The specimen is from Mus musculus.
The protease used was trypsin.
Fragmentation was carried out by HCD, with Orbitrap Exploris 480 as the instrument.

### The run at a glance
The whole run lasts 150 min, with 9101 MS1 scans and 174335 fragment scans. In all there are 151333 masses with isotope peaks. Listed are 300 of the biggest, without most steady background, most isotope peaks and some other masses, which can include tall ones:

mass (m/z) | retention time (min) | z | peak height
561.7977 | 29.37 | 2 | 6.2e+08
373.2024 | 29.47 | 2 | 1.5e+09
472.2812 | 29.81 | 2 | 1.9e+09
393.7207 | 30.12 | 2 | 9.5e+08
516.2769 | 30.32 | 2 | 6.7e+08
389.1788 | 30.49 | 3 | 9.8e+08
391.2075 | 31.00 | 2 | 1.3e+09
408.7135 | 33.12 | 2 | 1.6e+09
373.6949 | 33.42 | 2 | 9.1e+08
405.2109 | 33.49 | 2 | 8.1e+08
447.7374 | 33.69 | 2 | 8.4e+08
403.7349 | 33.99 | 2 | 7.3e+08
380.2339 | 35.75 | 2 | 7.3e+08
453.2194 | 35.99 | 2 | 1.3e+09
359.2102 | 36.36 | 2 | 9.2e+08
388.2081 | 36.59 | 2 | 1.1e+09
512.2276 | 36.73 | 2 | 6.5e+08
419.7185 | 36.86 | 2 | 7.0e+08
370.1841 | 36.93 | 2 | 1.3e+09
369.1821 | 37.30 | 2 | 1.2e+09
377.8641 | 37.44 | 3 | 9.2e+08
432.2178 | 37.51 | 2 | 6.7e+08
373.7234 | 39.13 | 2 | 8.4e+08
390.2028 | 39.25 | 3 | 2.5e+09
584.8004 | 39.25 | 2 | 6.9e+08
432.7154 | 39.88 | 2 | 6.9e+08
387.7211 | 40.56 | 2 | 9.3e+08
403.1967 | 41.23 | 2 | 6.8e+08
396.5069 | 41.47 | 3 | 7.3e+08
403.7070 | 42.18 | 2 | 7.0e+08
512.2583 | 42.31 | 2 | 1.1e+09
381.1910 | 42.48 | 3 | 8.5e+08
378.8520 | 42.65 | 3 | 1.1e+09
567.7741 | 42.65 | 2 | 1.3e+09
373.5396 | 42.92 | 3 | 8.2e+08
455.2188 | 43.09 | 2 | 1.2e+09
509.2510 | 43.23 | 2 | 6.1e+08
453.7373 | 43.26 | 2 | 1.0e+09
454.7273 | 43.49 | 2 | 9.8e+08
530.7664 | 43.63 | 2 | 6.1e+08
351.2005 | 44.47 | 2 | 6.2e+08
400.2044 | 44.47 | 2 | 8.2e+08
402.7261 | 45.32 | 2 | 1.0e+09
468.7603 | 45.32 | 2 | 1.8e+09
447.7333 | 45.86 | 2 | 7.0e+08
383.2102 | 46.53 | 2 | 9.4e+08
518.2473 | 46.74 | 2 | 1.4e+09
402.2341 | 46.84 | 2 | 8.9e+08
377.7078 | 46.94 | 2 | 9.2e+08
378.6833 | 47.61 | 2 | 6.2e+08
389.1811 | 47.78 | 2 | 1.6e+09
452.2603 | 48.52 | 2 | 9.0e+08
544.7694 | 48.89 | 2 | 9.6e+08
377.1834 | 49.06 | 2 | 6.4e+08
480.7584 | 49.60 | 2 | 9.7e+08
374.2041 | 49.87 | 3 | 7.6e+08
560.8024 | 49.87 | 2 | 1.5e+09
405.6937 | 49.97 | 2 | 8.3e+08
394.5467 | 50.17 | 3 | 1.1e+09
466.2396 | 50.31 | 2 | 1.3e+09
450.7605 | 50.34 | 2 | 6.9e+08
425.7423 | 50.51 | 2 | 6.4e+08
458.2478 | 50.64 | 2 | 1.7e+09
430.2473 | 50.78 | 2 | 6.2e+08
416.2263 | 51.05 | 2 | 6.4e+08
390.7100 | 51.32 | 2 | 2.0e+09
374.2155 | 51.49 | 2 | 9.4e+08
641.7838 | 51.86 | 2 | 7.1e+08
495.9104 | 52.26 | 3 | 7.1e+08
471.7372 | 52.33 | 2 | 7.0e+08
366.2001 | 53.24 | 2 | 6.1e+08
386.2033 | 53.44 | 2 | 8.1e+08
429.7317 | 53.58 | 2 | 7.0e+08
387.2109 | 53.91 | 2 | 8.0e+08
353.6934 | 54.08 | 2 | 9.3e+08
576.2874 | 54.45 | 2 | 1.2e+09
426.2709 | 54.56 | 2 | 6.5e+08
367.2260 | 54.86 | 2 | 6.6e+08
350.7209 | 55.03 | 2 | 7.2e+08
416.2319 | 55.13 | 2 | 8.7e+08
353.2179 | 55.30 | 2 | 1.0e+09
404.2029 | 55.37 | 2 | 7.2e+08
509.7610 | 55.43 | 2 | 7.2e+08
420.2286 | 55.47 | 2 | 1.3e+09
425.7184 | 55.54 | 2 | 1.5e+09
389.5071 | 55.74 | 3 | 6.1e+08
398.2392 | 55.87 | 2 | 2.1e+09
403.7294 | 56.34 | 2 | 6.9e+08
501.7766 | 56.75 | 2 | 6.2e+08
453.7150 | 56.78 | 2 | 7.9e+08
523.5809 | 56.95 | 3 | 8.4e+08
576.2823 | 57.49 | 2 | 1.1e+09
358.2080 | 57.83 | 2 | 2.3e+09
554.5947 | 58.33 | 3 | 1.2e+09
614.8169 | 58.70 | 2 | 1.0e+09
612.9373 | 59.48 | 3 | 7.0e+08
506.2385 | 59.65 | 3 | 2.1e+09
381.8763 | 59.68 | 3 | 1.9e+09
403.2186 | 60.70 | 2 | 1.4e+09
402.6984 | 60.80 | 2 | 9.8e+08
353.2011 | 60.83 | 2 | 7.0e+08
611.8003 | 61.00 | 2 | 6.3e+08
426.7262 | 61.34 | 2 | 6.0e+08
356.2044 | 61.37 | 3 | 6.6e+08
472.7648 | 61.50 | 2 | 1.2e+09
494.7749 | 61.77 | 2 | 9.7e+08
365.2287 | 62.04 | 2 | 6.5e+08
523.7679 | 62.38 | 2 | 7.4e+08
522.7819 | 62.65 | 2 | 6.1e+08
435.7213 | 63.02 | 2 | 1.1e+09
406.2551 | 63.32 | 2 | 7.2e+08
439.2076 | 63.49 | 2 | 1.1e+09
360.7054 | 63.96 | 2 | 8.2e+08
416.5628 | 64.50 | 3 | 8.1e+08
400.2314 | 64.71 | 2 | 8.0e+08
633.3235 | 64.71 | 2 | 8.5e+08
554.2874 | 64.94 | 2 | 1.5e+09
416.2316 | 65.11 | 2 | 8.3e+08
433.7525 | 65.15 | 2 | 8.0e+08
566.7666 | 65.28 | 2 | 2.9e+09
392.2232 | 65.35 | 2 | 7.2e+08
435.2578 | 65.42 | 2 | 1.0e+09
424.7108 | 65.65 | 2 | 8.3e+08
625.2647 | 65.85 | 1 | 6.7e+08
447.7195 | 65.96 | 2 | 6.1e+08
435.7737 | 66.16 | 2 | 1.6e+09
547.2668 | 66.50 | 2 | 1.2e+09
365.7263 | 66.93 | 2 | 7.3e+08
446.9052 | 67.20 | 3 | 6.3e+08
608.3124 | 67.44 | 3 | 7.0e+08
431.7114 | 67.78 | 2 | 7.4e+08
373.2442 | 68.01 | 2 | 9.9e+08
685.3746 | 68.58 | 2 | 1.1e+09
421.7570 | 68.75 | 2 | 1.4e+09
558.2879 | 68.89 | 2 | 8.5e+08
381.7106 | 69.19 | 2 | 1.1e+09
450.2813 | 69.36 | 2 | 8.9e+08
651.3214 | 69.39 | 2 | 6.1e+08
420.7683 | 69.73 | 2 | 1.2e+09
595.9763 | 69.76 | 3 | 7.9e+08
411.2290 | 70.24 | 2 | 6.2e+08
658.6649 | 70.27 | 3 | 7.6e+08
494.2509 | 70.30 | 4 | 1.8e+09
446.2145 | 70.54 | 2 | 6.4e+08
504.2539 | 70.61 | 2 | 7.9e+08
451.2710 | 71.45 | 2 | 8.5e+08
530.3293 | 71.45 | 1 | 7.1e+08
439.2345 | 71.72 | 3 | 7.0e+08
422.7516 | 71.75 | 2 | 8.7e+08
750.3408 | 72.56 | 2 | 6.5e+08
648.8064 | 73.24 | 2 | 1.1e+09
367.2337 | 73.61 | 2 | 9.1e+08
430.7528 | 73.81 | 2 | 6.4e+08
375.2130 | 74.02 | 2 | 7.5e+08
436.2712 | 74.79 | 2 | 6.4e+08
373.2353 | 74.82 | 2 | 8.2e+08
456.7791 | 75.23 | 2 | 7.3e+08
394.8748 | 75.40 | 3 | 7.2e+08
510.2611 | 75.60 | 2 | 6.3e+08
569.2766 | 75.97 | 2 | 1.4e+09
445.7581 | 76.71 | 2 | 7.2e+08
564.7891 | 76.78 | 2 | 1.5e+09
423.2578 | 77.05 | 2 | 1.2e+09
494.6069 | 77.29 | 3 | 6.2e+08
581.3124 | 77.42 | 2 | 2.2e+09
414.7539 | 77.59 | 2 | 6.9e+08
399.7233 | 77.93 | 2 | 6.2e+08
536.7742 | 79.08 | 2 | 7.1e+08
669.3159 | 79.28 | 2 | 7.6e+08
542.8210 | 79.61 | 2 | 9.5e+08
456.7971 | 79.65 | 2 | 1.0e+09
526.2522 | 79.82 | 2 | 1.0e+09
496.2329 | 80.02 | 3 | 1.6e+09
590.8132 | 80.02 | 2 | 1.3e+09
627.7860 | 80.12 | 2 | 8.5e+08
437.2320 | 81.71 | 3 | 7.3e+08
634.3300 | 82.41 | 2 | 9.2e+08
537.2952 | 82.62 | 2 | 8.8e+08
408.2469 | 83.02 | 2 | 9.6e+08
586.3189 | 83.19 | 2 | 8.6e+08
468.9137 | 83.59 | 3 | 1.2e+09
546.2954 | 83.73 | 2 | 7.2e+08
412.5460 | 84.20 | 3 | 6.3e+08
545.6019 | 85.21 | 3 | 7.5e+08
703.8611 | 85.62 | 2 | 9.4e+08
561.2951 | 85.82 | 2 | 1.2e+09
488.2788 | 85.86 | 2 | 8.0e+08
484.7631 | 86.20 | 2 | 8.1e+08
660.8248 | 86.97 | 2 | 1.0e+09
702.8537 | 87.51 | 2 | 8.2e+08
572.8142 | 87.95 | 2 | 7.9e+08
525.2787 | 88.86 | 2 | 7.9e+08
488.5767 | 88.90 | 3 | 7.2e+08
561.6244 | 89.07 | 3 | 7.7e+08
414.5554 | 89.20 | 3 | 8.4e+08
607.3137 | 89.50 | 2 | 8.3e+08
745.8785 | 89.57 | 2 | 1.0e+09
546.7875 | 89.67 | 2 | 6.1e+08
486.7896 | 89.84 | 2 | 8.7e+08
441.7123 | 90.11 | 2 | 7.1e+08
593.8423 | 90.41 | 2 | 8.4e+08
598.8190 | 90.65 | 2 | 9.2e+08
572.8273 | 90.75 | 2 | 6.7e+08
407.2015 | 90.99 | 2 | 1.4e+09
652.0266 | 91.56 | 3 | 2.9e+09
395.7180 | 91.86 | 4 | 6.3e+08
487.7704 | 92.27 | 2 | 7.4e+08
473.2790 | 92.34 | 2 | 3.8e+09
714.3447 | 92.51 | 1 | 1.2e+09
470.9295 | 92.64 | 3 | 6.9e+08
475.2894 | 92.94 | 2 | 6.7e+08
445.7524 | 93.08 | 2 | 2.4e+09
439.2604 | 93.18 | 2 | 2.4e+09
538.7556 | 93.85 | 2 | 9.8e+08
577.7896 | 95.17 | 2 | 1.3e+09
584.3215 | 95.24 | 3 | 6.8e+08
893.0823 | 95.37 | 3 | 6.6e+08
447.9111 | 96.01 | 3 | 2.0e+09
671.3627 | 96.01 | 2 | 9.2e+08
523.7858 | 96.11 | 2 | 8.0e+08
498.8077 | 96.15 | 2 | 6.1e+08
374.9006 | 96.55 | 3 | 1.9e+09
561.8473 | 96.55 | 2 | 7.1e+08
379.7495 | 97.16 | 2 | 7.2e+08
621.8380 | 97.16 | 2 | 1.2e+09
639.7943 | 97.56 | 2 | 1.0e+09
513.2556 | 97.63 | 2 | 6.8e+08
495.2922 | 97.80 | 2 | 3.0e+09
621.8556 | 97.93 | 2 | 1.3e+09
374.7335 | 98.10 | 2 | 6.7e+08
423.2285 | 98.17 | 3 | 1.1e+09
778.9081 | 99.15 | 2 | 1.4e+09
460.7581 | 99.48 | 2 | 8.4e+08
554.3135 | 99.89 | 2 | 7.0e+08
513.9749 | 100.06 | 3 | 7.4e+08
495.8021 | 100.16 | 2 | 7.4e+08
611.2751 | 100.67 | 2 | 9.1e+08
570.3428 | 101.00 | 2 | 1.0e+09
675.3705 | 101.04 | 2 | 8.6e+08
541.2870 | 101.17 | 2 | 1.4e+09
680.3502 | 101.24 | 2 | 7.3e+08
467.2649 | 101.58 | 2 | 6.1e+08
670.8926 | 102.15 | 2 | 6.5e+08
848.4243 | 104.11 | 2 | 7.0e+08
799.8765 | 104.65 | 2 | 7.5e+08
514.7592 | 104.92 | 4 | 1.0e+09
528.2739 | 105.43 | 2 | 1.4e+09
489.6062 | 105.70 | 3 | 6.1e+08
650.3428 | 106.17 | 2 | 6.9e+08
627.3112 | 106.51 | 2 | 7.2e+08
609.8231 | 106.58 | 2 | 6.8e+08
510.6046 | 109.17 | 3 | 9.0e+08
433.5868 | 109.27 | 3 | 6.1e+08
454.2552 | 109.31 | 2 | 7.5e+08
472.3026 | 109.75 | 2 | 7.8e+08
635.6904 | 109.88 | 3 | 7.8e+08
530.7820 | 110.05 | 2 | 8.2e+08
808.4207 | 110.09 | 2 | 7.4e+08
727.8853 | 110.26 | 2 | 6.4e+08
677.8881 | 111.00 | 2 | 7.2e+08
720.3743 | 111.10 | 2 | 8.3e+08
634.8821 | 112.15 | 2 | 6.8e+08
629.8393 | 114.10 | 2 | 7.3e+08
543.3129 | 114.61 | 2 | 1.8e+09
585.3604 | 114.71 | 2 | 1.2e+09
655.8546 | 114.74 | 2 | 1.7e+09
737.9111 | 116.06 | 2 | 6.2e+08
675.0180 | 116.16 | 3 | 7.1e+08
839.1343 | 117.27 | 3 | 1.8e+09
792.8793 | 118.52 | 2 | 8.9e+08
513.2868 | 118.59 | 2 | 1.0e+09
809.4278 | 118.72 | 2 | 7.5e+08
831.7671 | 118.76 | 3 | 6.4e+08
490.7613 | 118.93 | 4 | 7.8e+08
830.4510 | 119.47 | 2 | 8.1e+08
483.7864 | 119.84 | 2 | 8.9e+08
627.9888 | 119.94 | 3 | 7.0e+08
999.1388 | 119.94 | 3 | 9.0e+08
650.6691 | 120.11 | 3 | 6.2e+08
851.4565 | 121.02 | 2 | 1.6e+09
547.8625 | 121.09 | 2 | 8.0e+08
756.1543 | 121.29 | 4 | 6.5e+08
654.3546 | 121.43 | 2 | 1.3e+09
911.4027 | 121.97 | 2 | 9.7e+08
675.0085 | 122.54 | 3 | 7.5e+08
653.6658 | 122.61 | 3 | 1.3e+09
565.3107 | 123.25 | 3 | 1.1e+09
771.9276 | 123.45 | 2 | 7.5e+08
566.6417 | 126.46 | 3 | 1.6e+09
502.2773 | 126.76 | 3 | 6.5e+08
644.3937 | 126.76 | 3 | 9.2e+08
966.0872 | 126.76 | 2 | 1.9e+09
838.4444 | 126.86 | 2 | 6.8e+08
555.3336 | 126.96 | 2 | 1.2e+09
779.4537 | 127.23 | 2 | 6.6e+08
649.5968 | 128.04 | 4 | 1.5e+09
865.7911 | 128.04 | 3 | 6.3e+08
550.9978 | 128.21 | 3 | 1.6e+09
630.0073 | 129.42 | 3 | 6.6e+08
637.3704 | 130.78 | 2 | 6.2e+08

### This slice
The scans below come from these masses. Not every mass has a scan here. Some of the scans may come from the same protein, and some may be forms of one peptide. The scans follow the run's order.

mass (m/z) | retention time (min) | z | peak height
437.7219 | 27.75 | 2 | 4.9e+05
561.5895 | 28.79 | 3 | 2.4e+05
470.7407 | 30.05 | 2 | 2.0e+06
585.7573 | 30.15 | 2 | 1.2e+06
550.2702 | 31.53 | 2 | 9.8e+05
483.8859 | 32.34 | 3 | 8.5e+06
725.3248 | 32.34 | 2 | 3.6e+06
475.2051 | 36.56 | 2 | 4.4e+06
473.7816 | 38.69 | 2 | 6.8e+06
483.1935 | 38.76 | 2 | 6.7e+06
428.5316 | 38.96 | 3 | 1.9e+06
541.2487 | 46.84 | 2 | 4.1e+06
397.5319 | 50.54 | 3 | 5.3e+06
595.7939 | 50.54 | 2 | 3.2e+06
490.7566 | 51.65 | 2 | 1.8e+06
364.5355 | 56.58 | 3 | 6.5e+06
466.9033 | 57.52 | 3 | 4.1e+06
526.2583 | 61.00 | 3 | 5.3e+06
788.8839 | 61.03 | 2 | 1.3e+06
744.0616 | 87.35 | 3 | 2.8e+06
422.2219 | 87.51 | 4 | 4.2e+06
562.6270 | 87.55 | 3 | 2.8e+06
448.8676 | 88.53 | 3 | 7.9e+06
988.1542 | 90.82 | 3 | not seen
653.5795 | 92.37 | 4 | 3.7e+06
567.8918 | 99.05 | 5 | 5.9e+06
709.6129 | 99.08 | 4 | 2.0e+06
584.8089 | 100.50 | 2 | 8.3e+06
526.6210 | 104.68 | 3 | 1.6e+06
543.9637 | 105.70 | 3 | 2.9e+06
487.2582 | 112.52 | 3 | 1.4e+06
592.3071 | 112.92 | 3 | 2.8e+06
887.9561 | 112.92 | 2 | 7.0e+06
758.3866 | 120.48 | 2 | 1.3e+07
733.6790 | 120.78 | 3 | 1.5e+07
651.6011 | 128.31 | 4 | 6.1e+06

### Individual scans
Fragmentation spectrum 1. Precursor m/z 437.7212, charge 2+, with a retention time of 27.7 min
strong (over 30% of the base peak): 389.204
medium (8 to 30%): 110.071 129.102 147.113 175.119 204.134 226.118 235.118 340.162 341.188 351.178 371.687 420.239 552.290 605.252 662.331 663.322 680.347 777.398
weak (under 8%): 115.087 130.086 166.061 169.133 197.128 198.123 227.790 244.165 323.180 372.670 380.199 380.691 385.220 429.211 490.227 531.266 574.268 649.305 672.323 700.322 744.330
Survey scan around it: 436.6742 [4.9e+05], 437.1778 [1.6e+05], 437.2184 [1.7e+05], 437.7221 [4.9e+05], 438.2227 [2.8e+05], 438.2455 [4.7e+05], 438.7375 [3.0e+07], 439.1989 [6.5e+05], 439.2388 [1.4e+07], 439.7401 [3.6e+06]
First choice: LRDEGER
Confidence in the match: highly likely, 90%
Protein: Nesprin-2 (Syne2, Q6ZWQ0)
Ion assignments:
y1	175.119
y6-NH3++	372.670
b3	385.220
precursor-NH3++	429.211
y4	490.227
y5	605.252
b6	700.322
y6-NH3	744.330

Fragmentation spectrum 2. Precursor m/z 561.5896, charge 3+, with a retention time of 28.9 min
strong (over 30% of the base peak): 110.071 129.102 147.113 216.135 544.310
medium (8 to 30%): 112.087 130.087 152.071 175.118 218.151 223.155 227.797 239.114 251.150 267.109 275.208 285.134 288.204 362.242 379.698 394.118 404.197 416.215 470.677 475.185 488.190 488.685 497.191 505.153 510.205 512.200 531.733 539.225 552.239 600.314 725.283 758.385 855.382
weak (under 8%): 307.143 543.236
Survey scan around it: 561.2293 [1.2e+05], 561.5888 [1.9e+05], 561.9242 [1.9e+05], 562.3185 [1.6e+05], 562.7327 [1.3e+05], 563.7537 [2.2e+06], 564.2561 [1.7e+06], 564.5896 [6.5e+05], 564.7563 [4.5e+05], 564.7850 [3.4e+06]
First choice: HTDGQTGNNPEKPC[Carbamidomethyl]K
Confidence in the match: highly likely, 90%
Protein: RE1-silencing transcription factor (Rest, Q8VIG1)
Ion assignments:
imm(H)	110.071
y1-H2O	129.102
y1-NH3	130.087
y1	147.113
b2	239.114
y2	307.143
y6++	379.698
y3	404.197
b5	539.225
y6	758.385

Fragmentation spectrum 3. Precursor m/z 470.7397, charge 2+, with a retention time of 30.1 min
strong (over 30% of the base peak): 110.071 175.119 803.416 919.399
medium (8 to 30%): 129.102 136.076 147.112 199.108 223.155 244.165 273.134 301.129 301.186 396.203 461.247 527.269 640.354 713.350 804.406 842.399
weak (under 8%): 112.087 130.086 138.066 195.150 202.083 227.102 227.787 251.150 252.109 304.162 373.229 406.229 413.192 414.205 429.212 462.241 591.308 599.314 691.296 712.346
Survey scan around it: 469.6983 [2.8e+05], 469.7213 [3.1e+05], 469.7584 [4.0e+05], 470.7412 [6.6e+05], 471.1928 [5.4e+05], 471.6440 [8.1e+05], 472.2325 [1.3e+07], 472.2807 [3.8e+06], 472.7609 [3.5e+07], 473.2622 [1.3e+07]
First choice: HYLSQHR
Confidence in the match: almost certain, 98%
Protein: Receptor-interacting serine/threonine-protein kinase 3 (Ripk3, Q9QZL0)
Ion assignments:
imm(H)	110.071
imm(R-NH3)	112.087
imm(Y)	136.076
y1	175.119
a2	273.134
b2	301.129
b3-H2O	396.203
y4	527.269
y5	640.354
y6	803.416

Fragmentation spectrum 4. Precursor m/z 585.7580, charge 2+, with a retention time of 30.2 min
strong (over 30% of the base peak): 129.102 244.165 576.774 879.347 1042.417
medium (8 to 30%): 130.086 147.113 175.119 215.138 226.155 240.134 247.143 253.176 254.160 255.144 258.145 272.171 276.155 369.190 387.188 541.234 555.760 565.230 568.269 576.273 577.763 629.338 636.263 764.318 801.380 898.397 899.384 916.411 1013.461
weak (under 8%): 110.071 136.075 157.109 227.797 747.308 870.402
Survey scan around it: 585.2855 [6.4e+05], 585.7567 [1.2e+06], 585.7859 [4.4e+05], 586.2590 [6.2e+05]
First choice: KYDQAC[Carbamidomethyl]EEK
Confidence in the match: almost certain, 99%
Protein: Uveal autoantigen with coiled-coil domains and ankyrin repeats (Uaca, Q8CGB3)
Ion assignments:
y1-H2O	129.102
y1-NH3	130.086
imm(Y)	136.075
y1	147.113
y2-H2O	258.145
y2	276.155
y3-H2O	387.188
y4	565.230
y5	636.263
y6-NH3	747.308
y6	764.318
y7	879.347
y8	1042.417
Probably mixed in: RPDGDAASQPR, 2+, precursor 585.29. Ions: y1 175.119, b2 254.160, y2 272.171, b3 369.190, b5 541.234, y6 629.338, y8 801.380, b9 898.397, y9 916.411, y10 1013.461

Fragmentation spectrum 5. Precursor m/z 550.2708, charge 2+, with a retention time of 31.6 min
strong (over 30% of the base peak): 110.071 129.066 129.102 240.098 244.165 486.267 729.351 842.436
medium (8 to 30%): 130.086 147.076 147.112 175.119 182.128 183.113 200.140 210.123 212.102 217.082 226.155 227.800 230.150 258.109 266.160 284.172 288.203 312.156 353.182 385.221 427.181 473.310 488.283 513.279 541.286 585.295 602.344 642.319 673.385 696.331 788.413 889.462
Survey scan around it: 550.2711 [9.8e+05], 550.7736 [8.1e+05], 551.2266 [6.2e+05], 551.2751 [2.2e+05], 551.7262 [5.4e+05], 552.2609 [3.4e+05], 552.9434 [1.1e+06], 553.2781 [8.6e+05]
First choice: EQLSEQTHK
Confidence in the match: almost certain, 99%
Protein: Uveal autoantigen with coiled-coil domains and ankyrin repeats (Uaca, Q8CGB3)
Ion assignments:
imm(H)	110.071
y1-H2O	129.102
y1-NH3	130.086
y1	147.112
b2-H2O	240.098
b2	258.109
y2-H2O	266.160
y2	284.172
b3-H2O	353.182
y3	385.221
y4	513.279
y5	642.319
y6	729.351
y7	842.436

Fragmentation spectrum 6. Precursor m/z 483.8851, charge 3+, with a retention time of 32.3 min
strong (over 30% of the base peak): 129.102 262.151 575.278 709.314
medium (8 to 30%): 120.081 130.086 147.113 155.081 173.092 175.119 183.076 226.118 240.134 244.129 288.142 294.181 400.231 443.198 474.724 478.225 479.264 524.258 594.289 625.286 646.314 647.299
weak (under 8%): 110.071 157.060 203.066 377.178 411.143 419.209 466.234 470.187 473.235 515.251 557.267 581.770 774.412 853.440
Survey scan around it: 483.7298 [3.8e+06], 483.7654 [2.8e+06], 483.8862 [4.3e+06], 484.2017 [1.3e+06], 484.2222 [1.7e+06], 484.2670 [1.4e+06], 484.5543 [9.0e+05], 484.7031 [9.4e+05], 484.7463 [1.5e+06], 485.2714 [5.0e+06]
First choice: EASDGTDKAPTDSR
Confidence in the match: almost certain, 99%
Protein: Liprin-beta-1 (Ppfibp1, Q8C8U0)
Ion assignments:
a2	173.092
y1	175.119
b2-H2O	183.076
SD internal	203.066
DK internal	244.129
y2	262.151
y5++	288.142
y3	377.178
y4	478.225
y10-H2O++	515.251
y10++	524.258
y5-H2O	557.267
y5	575.278
y11++	581.770
y12++	625.286
y6	646.314
y7	774.412

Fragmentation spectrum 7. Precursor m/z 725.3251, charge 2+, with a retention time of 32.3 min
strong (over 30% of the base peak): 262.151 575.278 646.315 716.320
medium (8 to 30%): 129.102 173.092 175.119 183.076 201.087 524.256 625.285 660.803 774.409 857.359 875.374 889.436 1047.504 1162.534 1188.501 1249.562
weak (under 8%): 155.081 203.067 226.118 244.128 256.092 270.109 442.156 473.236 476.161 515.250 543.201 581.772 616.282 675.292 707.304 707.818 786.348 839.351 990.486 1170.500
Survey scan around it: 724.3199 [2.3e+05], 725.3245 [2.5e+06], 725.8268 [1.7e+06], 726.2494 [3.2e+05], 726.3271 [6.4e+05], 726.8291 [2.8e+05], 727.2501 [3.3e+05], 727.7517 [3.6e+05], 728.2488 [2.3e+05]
The same neutral mass as scan 6, in a different charge state and at about the same time. Recurring here: that scan's y1, y2, y5, y6, y7, y10++, y11++ and y12++.
First choice: EASDGTDKAPTDSR
Confidence in the match: almost certain, 99%
Protein: Liprin-beta-1 (Ppfibp1, Q8C8U0)
Ion assignments:
a2	173.092
y1	175.119
b2-H2O	183.076
b2	201.087
SD internal	203.067
DK internal	244.128
y2	262.151
b3-H2O	270.109
b5-H2O	442.156
y10-H2O++	515.250
y10++	524.256
b6-H2O	543.201
y5	575.278
y11++	581.772
y12-H2O++	616.282
y12++	625.285
y6	646.315
y13++	660.803
precursor-H2O++	716.320
y7	774.409
b9-H2O	857.359
b9	875.374
y8	889.436
y9	990.486
y10	1047.504
y11	1162.534
b12	1188.501
y12	1249.562

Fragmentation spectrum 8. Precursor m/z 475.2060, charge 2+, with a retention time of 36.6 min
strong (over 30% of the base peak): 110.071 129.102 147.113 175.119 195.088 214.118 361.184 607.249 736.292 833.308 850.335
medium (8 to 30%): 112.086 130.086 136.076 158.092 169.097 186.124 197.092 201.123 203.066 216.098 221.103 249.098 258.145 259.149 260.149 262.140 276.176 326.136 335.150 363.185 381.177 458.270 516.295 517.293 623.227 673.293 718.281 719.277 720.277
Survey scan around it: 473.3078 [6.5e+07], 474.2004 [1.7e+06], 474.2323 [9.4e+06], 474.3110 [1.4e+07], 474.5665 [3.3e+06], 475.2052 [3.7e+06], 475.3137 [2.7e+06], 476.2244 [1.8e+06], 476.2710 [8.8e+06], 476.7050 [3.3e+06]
First choice: VNEMDGER
Confidence in the match: almost certain, 99%
Protein: Liprin-beta-1 (Ppfibp1, Q8C8U0)
Ion assignments:
imm(R-NH3)	112.086
y1-NH3	158.092
y1	175.119
a2	186.124
b2-NH3	197.092
b2	214.118
b3-NH3	326.136
y3	361.184
y5	607.249
y6-H2O	718.281
y6	736.292
y7-NH3	833.308
y7	850.335

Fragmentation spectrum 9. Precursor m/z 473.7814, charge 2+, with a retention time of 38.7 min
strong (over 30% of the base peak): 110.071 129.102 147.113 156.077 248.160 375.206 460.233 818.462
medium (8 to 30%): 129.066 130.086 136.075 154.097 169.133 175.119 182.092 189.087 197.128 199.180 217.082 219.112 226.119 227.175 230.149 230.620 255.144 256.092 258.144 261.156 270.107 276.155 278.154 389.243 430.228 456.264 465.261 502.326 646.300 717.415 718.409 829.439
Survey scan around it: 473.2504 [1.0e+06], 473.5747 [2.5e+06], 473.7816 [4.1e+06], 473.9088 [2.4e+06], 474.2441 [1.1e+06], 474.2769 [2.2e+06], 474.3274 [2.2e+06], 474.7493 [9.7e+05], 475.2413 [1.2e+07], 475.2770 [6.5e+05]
First choice: KTSQLLEK
Confidence in the match: almost certain, 99%
Protein: Dynactin subunit 1 (Dctn1, O08788)
Ion assignments:
y1-H2O	129.102
y1-NH3	130.086
y1	147.113
b2	230.149
y2-H2O	258.144
y2	276.155
y3	389.243
TSQL internal	430.228
precursor-NH3++	465.261
y4	502.326
y6	717.415
y7	818.462

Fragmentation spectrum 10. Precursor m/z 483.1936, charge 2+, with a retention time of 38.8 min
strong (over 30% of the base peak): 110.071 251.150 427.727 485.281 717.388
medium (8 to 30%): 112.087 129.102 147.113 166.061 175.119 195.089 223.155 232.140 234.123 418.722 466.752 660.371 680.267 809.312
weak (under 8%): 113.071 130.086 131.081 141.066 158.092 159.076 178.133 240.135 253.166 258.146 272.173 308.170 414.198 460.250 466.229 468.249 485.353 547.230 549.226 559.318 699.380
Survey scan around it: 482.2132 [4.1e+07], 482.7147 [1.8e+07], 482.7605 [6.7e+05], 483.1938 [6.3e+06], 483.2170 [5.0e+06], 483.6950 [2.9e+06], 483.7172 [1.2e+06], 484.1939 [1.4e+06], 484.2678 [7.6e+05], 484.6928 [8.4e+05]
First choice: GTEMDC[Carbamidomethyl]PR
Confidence in the match: highly likely, 90%
Protein: Receptor-interacting serine/threonine-protein kinase 3 (Ripk3, Q9QZL0)
Ion assignments:
imm(R-NH3)	112.087
a2	131.081
b2-H2O	141.066
y1-NH3	158.092
b2	159.076
y1	175.119
y2	272.173
y4	547.230

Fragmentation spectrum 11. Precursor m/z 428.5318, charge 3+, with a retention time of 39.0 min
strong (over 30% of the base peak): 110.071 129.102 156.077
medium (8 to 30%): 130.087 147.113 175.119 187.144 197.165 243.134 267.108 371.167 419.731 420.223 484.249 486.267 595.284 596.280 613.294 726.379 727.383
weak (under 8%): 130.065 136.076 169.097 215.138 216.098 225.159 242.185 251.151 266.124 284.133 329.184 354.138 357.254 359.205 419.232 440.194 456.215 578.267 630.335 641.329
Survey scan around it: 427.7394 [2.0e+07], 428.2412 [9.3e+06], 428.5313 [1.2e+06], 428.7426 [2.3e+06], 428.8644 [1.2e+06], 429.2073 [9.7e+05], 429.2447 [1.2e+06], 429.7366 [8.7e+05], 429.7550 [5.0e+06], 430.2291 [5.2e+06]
First choice: GSPMSSGGHPVDR
Confidence in the match: highly likely, 90%
Protein: AP2 associated kinase 1 (Aak1, A0A571BEI2)
Ion assignments:
imm(H)	110.071
y1	175.119
y9++	456.215
y4	486.267

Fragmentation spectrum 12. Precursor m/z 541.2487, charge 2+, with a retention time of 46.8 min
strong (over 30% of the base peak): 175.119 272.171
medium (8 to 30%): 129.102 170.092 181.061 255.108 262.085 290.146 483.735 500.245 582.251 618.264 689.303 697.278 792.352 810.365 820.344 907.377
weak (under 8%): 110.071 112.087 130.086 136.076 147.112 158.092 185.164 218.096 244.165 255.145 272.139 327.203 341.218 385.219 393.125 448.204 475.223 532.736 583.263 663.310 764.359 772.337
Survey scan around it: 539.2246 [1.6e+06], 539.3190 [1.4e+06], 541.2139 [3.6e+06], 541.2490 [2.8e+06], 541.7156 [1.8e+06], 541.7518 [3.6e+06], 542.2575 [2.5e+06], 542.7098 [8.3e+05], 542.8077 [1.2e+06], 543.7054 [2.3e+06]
First choice: DRLDYEDR
Confidence in the match: almost certain, 99%
Protein: Liprin-beta-1 (Ppfibp1, Q8C8U0)
Ion assignments:
imm(R-NH3)	112.087
imm(Y)	136.076
y1-NH3	158.092
y1	175.119
b2-NH3	255.108
y2	290.146
b3	385.219
y7-NH3++	475.223
y7++	483.735
b4	500.245
precursor-NH3++	532.736
y4	582.251
b5	663.310
y5	697.278
a6	764.359
b6	792.352
y6	810.365
b7	907.377
Probably mixed in: NM[Oxidation]MAAC[Carbamidomethyl]DPR, 2+, precursor 541.21. Ions: b2 262.085, y2 272.171, b3 393.125, y5 618.264, y6 689.303, y7 820.344

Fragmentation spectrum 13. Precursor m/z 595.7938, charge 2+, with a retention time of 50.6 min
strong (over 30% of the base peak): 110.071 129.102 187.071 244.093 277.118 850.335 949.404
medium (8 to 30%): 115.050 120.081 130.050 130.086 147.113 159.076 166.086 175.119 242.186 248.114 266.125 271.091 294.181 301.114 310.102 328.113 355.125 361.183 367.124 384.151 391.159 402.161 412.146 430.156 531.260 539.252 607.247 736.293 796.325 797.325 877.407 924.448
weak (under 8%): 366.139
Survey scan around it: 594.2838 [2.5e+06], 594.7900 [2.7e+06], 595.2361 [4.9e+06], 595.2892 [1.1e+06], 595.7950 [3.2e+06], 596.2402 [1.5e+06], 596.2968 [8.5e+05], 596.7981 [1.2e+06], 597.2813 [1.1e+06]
Compared with scan 8, the neutral mass is about 241.18 Da heavier. Recurring here: that scan's y1, y3, y5, y6 and y7.
First choice: LKVNEMDGER
Confidence in the match: almost certain, 99%
Protein: Liprin-beta-1 (Ppfibp1, Q8C8U0)
Ion assignments:
y1	175.119
b2	242.186
y3	361.183
y9++	539.252
y5	607.247
y6	736.293
y7	850.335
y8	949.404

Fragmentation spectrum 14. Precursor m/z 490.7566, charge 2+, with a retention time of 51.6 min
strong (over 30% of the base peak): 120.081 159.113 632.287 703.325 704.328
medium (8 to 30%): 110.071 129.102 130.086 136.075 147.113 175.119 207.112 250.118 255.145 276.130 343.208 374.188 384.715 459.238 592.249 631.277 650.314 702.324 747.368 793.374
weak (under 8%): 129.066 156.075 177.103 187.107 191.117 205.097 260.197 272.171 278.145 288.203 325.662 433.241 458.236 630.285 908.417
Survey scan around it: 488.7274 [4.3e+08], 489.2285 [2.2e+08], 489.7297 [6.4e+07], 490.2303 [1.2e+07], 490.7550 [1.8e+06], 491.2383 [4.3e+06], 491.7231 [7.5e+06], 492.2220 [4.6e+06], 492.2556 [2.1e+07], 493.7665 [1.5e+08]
First choice: MSTVSQSLK
Confidence in the match: more likely than not, 80%
Other possibilities: another sequence or form - less likely, 20%
Protein: Uveal autoantigen with coiled-coil domains and ankyrin repeats (Uaca, Q8CGB3), if the peptide is right
Ion assignments:
y1-H2O	129.102
y1-NH3	130.086
y1	147.113
y2	260.197

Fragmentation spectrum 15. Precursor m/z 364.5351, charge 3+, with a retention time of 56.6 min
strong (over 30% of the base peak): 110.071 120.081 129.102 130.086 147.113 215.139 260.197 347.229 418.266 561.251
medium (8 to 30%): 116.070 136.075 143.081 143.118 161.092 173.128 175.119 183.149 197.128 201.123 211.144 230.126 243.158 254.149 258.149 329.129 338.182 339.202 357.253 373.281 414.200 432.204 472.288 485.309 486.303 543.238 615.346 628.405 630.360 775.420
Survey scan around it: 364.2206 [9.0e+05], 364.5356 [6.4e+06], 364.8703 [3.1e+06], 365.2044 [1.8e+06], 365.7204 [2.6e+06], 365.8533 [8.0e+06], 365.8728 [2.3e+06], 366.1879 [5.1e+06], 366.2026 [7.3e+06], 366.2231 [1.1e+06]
First choice: STKDELASLK
Confidence in the match: almost certain, 99%
Protein: Liprin-beta-1 (Ppfibp1, Q8C8U0)
Ion assignments:
y1-H2O	129.102
y1-NH3	130.086
y1	147.113
a2	161.092
y4-NH3++	201.123
y2	260.197
y3	347.229
b4-H2O	414.200
y4	418.266
b4	432.204
b5-H2O	543.238
b5	561.251
y7	775.420

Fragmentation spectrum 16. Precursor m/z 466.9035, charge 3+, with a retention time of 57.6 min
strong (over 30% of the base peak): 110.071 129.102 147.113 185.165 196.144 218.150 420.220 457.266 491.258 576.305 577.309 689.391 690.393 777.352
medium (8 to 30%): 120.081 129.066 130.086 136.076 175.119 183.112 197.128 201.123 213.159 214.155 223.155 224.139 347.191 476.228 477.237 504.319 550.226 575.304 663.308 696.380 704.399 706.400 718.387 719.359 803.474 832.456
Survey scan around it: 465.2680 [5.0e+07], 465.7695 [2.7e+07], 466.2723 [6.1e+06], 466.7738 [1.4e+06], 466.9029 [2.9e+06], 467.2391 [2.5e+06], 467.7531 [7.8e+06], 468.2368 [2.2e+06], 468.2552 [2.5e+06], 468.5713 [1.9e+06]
First choice: ETAEHLNLAGTSR
Confidence in the match: highly likely, 90%
Protein: Liprin-beta-1 (Ppfibp1, Q8C8U0)
Ion assignments:
imm(H)	110.071
y1	175.119
y4	420.220
y5	491.258
b5-H2O	550.226
b6-H2O	663.308
y7	718.387
b7-H2O	777.352

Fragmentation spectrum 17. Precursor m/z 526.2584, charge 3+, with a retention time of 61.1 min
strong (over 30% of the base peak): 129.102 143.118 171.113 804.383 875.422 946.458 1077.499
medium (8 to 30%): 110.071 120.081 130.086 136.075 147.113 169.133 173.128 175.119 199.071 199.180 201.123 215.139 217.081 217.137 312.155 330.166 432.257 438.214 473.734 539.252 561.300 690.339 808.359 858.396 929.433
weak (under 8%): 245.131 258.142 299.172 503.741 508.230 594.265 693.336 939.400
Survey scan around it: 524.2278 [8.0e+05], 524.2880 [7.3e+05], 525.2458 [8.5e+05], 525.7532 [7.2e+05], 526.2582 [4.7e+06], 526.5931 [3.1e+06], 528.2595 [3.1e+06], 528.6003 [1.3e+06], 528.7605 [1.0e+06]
First choice: AVESLMAANEEKER
Confidence in the match: almost certain, 99%
Protein: Liprin-beta-1 (Ppfibp1, Q8C8U0)
Ion assignments:
a2	143.118
b2	171.113
SL-CO internal	173.128
y1	175.119
ES-H2O internal	199.071
SL internal	201.123
ES internal	217.081
LM-CO internal	217.137
LM internal	245.131
ESL-H2O internal	312.155
ESL internal	330.166
y3	432.257
y7++	438.214
y8++	473.734
y9++	539.252
y4	561.300
y5	690.339
y6	804.383
y7-NH3	858.396
y7	875.422
y8-NH3	929.433
y8	946.458
y9	1077.499

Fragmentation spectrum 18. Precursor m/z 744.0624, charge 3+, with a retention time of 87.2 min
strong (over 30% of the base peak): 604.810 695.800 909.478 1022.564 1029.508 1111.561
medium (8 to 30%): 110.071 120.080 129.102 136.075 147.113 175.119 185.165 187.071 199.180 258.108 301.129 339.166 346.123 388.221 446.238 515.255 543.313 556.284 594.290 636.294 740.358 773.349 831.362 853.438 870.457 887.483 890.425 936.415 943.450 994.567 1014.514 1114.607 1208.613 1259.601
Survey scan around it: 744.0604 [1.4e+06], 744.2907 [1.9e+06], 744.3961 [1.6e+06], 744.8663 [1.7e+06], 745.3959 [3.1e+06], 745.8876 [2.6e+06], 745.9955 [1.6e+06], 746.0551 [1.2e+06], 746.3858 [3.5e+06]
First choice: QSRPPLTELPPGSPETPGLEK
Confidence in the match: highly likely, 90%
Protein: Receptor-interacting serine/threonine-protein kinase 3 (Ripk3, Q9QZL0)
Ion assignments:
y1-H2O	129.102
y1	147.113
PPGS internal	339.166
b8-H2O++	446.238
y5	543.313
y11++	556.284
y12++	604.810
y8	870.457
b8	909.478
a9	994.567
y10	1014.514
b9	1022.564
y11	1111.561
y12	1208.613

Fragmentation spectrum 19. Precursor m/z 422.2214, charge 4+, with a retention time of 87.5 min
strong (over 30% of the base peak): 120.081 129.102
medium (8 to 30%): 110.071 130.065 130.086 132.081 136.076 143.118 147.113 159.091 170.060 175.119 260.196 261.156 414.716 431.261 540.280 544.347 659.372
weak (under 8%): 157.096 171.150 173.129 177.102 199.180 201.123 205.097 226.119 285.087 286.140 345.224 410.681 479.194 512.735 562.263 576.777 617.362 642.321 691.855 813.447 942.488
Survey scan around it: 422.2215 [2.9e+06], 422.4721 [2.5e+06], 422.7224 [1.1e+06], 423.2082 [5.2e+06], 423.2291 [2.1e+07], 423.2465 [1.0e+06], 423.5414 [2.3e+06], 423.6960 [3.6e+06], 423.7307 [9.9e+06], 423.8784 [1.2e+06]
First choice: FGVVGFHESLSHELK
Confidence in the match: almost certain, 99%
Protein: Retinol dehydrogenase 10 (Rdh10, Q8VCH7)
Ion assignments:
imm(H)	110.071
imm(F)	120.081
y1-H2O	129.102
y1-NH3	130.086
y1	147.113
GV internal	157.096
SL-CO internal	173.129
a2	177.102
SL internal	201.123
b2	205.097
y2	260.196
y9++	540.280
y11++	642.321
y12++	691.855
y7	813.447
y8	942.488

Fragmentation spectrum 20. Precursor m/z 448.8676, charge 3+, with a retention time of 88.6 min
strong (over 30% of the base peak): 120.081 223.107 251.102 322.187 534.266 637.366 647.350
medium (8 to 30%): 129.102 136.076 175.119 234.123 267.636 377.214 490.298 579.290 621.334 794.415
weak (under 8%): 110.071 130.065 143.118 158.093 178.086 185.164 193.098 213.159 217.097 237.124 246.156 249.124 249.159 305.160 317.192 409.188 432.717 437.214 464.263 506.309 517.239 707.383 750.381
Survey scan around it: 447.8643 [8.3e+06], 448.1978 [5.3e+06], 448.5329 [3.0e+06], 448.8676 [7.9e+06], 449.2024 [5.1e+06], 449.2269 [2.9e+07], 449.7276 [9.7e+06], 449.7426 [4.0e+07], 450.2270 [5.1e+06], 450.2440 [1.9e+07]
First choice: EDDMFKDFAAR
Confidence in the match: highly likely, 90%
Protein: Liprin-beta-1 (Ppfibp1, Q8C8U0)
Ion assignments:
imm(F)	120.081
y1-NH3	158.093
y1	175.119
y2	246.156
y3	317.192
y4	464.263
y5	579.290
y6	707.383
Probably mixed in: NFFLTTR, 2+, precursor 449.74. Ions: y3 377.214, b3 409.188, y4 490.298, y5 637.366

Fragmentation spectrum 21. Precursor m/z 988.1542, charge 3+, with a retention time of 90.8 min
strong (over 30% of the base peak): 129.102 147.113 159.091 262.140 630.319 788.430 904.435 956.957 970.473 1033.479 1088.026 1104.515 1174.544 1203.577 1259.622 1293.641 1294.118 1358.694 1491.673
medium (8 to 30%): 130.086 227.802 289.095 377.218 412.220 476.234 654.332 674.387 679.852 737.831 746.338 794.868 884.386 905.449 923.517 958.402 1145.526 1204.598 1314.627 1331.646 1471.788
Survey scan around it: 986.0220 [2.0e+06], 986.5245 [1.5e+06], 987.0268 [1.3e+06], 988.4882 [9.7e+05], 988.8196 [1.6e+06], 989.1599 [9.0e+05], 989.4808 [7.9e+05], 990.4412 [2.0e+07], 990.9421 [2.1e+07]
First choice: KTFPTVNPSTGEVIC[Carbamidomethyl]QVAEGNKEDVDK
Confidence in the match: almost certain, 99%
Protein: Aldehyde dehydrogenase, mitochondrial (Aldh2, P47738)
Ion assignments:
y1-H2O	129.102
y1-NH3	130.086
y1	147.113
y2	262.140
C[Carbamidomethyl]Q internal	289.095
b3	377.218
PTVN internal	412.220
y4	476.234
b12++	630.319
b6	674.387
b13++	679.852
y13-NH3++	737.831
y13++	746.338
b7	788.430
y8	904.435
y9	1033.479
y20++	1088.026
y10	1104.515
y11	1203.577
b12	1259.622
y12-NH3	1314.627
y12	1331.646
b13	1358.694
b14	1471.788
y13	1491.673

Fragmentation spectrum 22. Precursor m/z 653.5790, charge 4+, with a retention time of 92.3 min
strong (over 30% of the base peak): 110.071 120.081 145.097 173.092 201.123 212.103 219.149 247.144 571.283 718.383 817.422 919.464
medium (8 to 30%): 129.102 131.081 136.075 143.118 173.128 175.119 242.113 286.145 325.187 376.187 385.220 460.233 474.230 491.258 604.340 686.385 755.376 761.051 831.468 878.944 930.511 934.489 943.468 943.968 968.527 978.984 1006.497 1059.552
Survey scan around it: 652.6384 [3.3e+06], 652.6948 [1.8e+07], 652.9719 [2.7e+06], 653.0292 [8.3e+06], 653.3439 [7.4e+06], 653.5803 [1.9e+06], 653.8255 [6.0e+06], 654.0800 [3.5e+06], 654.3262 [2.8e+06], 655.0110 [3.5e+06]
Against scan 16, the neutral mass is about 1212.60 Da heavier. Recurring here: scan 16's y1, y5 and y7.
First choice: TASAPNLAETEKETAEHLNLAGTSR
Confidence in the match: highly likely, 90%
Protein: Liprin-beta-1 (Ppfibp1, Q8C8U0)
Ion assignments:
imm(H)	110.071
a2	145.097
b2	173.092
y1	175.119
PN internal	212.103
b3-H2O	242.113
PNL internal	325.187
y5-NH3	474.230
y5	491.258
y6	604.340
y7	718.383
y21+++	761.051
y8	831.468
y16++	878.944
y17++	943.468
y17++ isotope	943.968
y9	968.527
y18++	978.984

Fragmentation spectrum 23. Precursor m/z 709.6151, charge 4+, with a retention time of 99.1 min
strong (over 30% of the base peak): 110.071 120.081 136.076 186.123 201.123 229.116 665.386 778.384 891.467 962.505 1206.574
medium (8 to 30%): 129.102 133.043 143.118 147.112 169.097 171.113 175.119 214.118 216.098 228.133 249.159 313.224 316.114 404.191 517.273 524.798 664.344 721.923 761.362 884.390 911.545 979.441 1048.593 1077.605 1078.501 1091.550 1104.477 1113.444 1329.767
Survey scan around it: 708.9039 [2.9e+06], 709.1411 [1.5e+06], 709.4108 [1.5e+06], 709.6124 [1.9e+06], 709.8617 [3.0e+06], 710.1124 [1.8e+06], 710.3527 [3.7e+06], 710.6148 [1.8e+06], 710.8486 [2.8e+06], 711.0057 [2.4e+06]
First choice: VETVHC[Carbamidomethyl]SAC[Carbamidomethyl]SVYIPALHSSVQLHLK
Confidence in the match: highly likely, 90%
Protein: DBIRD complex subunit ZNF326 (Znf326, O88291)
Ion assignments:
imm(H)	110.071
y1-H2O	129.102
imm(C(cam))	133.043
imm(Y)	136.076
y1	147.112
a2	201.123
b2	229.116
y9++	524.798
y12++	665.386
y13++	721.923
b8	884.390
y8	911.545
y9	1048.593
b10-H2O	1113.444
y12	1329.767

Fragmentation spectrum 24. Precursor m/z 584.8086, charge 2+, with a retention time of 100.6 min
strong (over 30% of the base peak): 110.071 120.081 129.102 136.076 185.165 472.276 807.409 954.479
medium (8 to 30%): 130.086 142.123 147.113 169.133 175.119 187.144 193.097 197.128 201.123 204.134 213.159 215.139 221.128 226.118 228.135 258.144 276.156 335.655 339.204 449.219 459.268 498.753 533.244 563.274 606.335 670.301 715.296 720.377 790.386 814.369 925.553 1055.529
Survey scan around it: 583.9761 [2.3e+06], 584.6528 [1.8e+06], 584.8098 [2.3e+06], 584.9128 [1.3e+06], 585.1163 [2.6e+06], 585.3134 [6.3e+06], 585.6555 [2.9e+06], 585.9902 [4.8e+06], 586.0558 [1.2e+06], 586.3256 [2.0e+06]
First choice: LTFSNFGNLR
Confidence in the match: almost certain, 99%
Protein: Liprin-beta-1 (Ppfibp1, Q8C8U0)
Ion assignments:
imm(F)	120.081
y1	175.119
a2	187.144
b2-H2O	197.128
b2	215.139
NL internal	228.135
y4	459.268
y5	606.335
y6	720.377
y7-NH3	790.386
y7	807.409
y8	954.479
y9	1055.529

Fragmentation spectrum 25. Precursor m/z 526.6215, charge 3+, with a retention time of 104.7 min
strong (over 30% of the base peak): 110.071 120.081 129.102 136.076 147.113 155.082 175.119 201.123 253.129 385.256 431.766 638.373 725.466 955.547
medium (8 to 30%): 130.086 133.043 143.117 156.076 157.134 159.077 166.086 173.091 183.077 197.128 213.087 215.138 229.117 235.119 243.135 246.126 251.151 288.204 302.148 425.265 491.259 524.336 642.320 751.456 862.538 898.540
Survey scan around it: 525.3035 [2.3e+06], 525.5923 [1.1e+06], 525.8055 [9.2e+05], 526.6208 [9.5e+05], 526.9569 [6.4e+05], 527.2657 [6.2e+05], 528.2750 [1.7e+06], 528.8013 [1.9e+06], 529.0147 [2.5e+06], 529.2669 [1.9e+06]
First choice: EAEC[Carbamidomethyl]ILHGGLLPLR
Confidence in the match: highly likely, 90%
Protein: Nesprin-2 (Syne2, Q6ZWQ0)
Ion assignments:
imm(H)	110.071
imm(C(cam))	133.043
a2	173.091
y1	175.119
b2-H2O	183.077
y2	288.204
y3	385.256
y8++	431.766
y7	725.466
y8	862.538

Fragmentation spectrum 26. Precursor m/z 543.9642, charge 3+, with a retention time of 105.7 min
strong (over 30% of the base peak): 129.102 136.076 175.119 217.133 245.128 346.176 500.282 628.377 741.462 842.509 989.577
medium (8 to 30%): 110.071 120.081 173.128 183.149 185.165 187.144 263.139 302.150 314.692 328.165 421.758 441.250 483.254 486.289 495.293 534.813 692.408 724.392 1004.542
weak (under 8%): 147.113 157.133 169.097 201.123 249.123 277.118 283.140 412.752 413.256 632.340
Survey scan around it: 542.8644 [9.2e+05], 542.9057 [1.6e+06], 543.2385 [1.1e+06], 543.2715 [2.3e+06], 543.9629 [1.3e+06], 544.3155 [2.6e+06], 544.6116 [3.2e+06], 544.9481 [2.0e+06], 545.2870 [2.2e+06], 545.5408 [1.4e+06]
First choice: SLNGTIEQLKEELR
Confidence in the match: about even, 60%
Other possibilities: another sequence or form - about even, 40%
Protein: Uveal autoantigen with coiled-coil domains and ankyrin repeats (Uaca, Q8CGB3), if the peptide is right
Ion assignments:
a2	173.128
y1	175.119
b2	201.123

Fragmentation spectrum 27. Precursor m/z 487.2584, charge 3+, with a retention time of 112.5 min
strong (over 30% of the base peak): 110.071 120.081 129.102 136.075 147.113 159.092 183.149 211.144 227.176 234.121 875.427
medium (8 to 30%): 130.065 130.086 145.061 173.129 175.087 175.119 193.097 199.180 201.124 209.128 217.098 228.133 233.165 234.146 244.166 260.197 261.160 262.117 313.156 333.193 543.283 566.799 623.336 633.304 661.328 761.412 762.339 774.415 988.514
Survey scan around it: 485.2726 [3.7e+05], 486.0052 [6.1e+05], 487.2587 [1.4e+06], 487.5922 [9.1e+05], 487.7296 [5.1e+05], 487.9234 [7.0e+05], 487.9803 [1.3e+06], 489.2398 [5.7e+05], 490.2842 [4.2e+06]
First choice: NFIPLLEFHDSK
Confidence in the match: almost certain, 99%
Protein: Nesprin-2 (Syne2, Q6ZWQ0)
Ion assignments:
imm(H)	110.071
imm(F)	120.081
y1-H2O	129.102
y1-NH3	130.086
y1	147.113
y3++	175.087
IP-CO internal	183.149
LL-CO internal	199.180
IP internal	211.144
LL internal	227.176
FI-CO internal	233.165
a2	234.121
y2	234.146
FI internal	261.160
b2	262.117
y9++	543.283
y5	633.304
y6	762.339
y7	875.427
y8	988.514

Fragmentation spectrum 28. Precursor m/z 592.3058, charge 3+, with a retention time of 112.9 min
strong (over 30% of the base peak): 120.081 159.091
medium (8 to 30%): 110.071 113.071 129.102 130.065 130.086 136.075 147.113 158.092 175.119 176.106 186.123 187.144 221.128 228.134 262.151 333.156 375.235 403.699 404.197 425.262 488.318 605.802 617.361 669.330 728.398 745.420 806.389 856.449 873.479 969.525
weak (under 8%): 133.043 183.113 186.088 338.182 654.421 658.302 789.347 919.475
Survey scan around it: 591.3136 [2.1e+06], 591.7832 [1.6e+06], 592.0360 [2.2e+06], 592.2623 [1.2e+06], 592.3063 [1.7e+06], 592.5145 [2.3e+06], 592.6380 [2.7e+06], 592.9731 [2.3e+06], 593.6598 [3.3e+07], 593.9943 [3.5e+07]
First choice: LNATEEMLQQELLSR
Confidence in the match: almost certain, 99%
Protein: Liprin-beta-1 (Ppfibp1, Q8C8U0)
Ion assignments:
y1-NH3	158.092
y1	175.119
b2	228.134
y2	262.151
y3	375.235
y4	488.318
y5	617.361
b6	658.302
y6-NH3	728.398
y6	745.420
b7	789.347
y7-NH3	856.449
y7	873.479
Probably mixed in: NAFAC[Carbamidomethyl]FDEEASGFIHEDHLR, 4+, precursor 592.01. Ions: b2 186.088, b3 333.156, y3 425.262, y5 669.330, y6 806.389, y7 919.475

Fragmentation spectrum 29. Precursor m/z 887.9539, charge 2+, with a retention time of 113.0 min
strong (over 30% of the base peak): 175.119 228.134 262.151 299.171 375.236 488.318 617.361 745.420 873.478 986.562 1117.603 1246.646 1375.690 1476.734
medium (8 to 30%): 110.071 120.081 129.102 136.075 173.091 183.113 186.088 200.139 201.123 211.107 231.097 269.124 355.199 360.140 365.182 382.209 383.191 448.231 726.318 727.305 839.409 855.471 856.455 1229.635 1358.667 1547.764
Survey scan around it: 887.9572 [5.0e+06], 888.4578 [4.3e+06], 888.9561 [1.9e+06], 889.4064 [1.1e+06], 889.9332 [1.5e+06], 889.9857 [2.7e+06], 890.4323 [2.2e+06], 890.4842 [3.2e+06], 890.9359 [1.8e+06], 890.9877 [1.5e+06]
Same neutral mass as scan 28, at another charge and at about the same time. The peaks in common include scan 28's b2, y1, y2, y3, y4, y5, y6 and y7.
First choice: LNATEEMLQQELLSR
Confidence in the match: almost certain, 99%
Protein: Liprin-beta-1 (Ppfibp1, Q8C8U0)
Ion assignments:
AT internal	173.091
y1	175.119
LS-H2O internal	183.113
NA internal	186.088
a2	200.139
LS internal	201.123
b2-NH3	211.107
b2	228.134
TE internal	231.097
y2	262.151
b3	299.171
TEE internal	360.140
y3	375.236
b4-H2O	382.209
b4-NH3	383.191
y4	488.318
y5	617.361
y6	745.420
y7-H2O	855.471
y7-NH3	856.455
y7	873.478
y8	986.562
y9	1117.603
y10	1246.646
y11-NH3	1358.667
y11	1375.690
y12	1476.734
y13	1547.764

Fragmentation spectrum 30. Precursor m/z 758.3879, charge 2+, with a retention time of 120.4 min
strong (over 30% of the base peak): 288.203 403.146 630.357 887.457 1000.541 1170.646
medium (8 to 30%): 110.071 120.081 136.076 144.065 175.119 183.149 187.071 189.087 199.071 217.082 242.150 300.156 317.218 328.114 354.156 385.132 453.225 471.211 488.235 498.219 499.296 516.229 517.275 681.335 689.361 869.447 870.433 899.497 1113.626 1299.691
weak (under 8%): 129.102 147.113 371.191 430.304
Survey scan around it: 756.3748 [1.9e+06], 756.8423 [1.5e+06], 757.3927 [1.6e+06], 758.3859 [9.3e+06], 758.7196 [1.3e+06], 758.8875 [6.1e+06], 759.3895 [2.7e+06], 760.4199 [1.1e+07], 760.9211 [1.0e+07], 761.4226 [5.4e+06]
First choice: DTEGLIQEINDLR
Confidence in the match: almost certain, 99%
Protein: Liprin-beta-1 (Ppfibp1, Q8C8U0)
Ion assignments:
y1	175.119
EG internal	187.071
a2	189.087
b2-H2O	199.071
b2	217.082
IQ internal	242.150
y2	288.203
EGL internal	300.156
b3-H2O	328.114
IQE internal	371.191
b4-H2O	385.132
b4	403.146
a5	488.235
b5-H2O	498.219
b5	516.229
y4	517.275
y5	630.357
y7-H2O	869.447
y7-NH3	870.433
y7	887.457
y8	1000.541
y9	1113.626
y10	1170.646
y11	1299.691

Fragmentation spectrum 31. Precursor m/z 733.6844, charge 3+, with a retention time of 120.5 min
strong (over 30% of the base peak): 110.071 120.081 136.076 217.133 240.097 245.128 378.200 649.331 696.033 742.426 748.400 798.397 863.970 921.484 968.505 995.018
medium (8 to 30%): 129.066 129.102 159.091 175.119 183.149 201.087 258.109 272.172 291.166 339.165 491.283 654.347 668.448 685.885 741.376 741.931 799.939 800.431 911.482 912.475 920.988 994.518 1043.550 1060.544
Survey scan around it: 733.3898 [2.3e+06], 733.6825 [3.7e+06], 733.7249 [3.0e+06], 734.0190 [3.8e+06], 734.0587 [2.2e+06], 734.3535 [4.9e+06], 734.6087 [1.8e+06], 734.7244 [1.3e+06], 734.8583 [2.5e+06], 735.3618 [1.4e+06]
First choice: EQVC[Carbamidomethyl]SWLAEQGLGSYLSSGK
Confidence in the match: highly likely, 90%
Protein: Liprin-beta-1 (Ppfibp1, Q8C8U0)
Ion assignments:
y1-H2O	129.102
imm(Y)	136.076
imm(W)	159.091
b2-H2O	240.097
b2	258.109
y3	291.166
b3-H2O	339.165
y4	378.200
y5	491.283
y6	654.347
y7	741.376
y8	798.397
y9	911.482
y10	968.505

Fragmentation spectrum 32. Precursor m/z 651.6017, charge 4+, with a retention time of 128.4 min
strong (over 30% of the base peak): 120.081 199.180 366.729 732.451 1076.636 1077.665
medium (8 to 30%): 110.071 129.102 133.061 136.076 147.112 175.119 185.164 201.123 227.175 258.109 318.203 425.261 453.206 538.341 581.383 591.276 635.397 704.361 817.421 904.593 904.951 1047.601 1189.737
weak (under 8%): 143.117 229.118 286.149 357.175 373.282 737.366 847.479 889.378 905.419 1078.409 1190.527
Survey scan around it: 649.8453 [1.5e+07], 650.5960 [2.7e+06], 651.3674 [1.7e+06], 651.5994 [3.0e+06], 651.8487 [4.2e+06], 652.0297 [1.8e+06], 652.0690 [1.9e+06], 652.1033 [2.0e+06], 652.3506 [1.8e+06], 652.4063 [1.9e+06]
First choice: LLQEVVLGMC[Carbamidomethyl]YLHSLN[Deamidated]PPLLHR
Confidence in the match: highly likely, 90%
Protein: Receptor-interacting serine/threonine-protein kinase 3 (Ripk3, Q9QZL0)
Ion assignments:
imm(H)	110.071
imm(Y)	136.076
y1	175.119
a2	199.180
SL internal	201.123
b2	227.175
EV internal	229.118
QE internal	258.109
y5++	318.203
QEV internal	357.175
y6++	366.729
y3	425.261
HSLN[Deamidated] internal	453.206
y4	538.341
y5	635.397
y6	732.451
y7	847.479
y15++	904.951
y9	1047.601

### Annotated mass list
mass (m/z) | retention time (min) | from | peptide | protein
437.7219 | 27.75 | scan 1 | LRDEGER | Syne2
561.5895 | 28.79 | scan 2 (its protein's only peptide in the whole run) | HTDGQTGNNPEKPC[Carbamidomethyl]K | Rest (rests on one peptide)
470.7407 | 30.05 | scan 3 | HYLSQHR | Ripk3
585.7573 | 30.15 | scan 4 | KYDQAC[Carbamidomethyl]EEK | Uaca
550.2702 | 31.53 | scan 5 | EQLSEQTHK | Uaca
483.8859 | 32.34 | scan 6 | EASDGTDKAPTDSR | Ppfibp1
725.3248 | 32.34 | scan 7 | EASDGTDKAPTDSR | Ppfibp1
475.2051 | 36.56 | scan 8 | VNEMDGER | Ppfibp1
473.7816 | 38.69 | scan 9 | KTSQLLEK | Dctn1
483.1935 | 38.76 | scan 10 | GTEMDC[Carbamidomethyl]PR | Ripk3
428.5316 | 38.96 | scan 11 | GSPMSSGGHPVDR | Aak1
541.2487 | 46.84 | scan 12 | DRLDYEDR | Ppfibp1
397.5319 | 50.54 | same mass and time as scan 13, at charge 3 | LKVNEMDGER | Ppfibp1
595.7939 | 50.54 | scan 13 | LKVNEMDGER | Ppfibp1
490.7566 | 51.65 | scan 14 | MSTVSQSLK (uncertain) | Uaca, if the peptide is right
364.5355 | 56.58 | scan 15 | STKDELASLK | Ppfibp1
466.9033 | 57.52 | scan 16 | ETAEHLNLAGTSR | Ppfibp1
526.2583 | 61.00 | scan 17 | AVESLMAANEEKER | Ppfibp1
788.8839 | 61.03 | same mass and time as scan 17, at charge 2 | AVESLMAANEEKER | Ppfibp1
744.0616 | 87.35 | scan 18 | QSRPPLTELPPGSPETPGLEK | Ripk3
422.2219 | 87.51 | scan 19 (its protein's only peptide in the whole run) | FGVVGFHESLSHELK | Rdh10 (rests on one peptide)
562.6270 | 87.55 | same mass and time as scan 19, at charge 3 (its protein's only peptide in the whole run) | FGVVGFHESLSHELK | Rdh10 (rests on one peptide)
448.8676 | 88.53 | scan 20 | EDDMFKDFAAR | Ppfibp1
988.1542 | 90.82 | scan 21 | KTFPTVNPSTGEVIC[Carbamidomethyl]QVAEGNKEDVDK | Aldh2
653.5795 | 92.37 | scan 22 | TASAPNLAETEKETAEHLNLAGTSR | Ppfibp1
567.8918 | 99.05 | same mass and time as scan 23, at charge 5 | VETVHC[Carbamidomethyl]SAC[Carbamidomethyl]SVYIPALHSSVQLHLK | Znf326
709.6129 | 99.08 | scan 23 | VETVHC[Carbamidomethyl]SAC[Carbamidomethyl]SVYIPALHSSVQLHLK | Znf326
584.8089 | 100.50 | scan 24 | LTFSNFGNLR | Ppfibp1
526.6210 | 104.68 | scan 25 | EAEC[Carbamidomethyl]ILHGGLLPLR | Syne2
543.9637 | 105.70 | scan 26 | SLNGTIEQLKEELR (uncertain) | Uaca, if the peptide is right
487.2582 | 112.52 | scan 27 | NFIPLLEFHDSK | Syne2
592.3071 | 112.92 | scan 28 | LNATEEMLQQELLSR | Ppfibp1
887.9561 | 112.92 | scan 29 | LNATEEMLQQELLSR | Ppfibp1
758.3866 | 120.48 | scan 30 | DTEGLIQEINDLR | Ppfibp1
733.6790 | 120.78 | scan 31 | EQVC[Carbamidomethyl]SWLAEQGLGSYLSSGK | Ppfibp1
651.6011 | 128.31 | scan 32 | LLQEVVLGMC[Carbamidomethyl]YLHSLN[Deamidated]PPLLHR | Ripk3

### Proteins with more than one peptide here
- Scans 1, 25 and 27: 3 peptides of Nesprin-2 (Syne2, Q6ZWQ0). These scans cover residues 479-490, 2948-2961 and 4679-4685 of its 6874 residues.
- Scans 3, 10, 18 and 32: 4 peptides of Receptor-interacting serine/threonine-protein kinase 3 (Ripk3, Q9QZL0). These scans cover residues 121-142, 242-262, 308-314 and 329-336 of its 486 residues.
- Scans 4 and 5: 2 peptides of Uveal autoantigen with coiled-coil domains and ankyrin repeats (Uaca, Q8CGB3). These scans cover residues 1009-1017 and 1255-1263 of its 1411 residues. Scans 14 and 26 may belong here too.
- Scans 6, 7, 8, 12, 13, 15, 16, 17, 20, 22, 24, 28, 29, 30 and 31: 13 peptides of Liprin-beta-1 (Ppfibp1, Q8C8U0). These scans cover residues 148-162, 189-196, 199-221, 230-239, 280-293, 442-455, 498-522, 609-628, 864-873 and 946-956 of its 969 residues.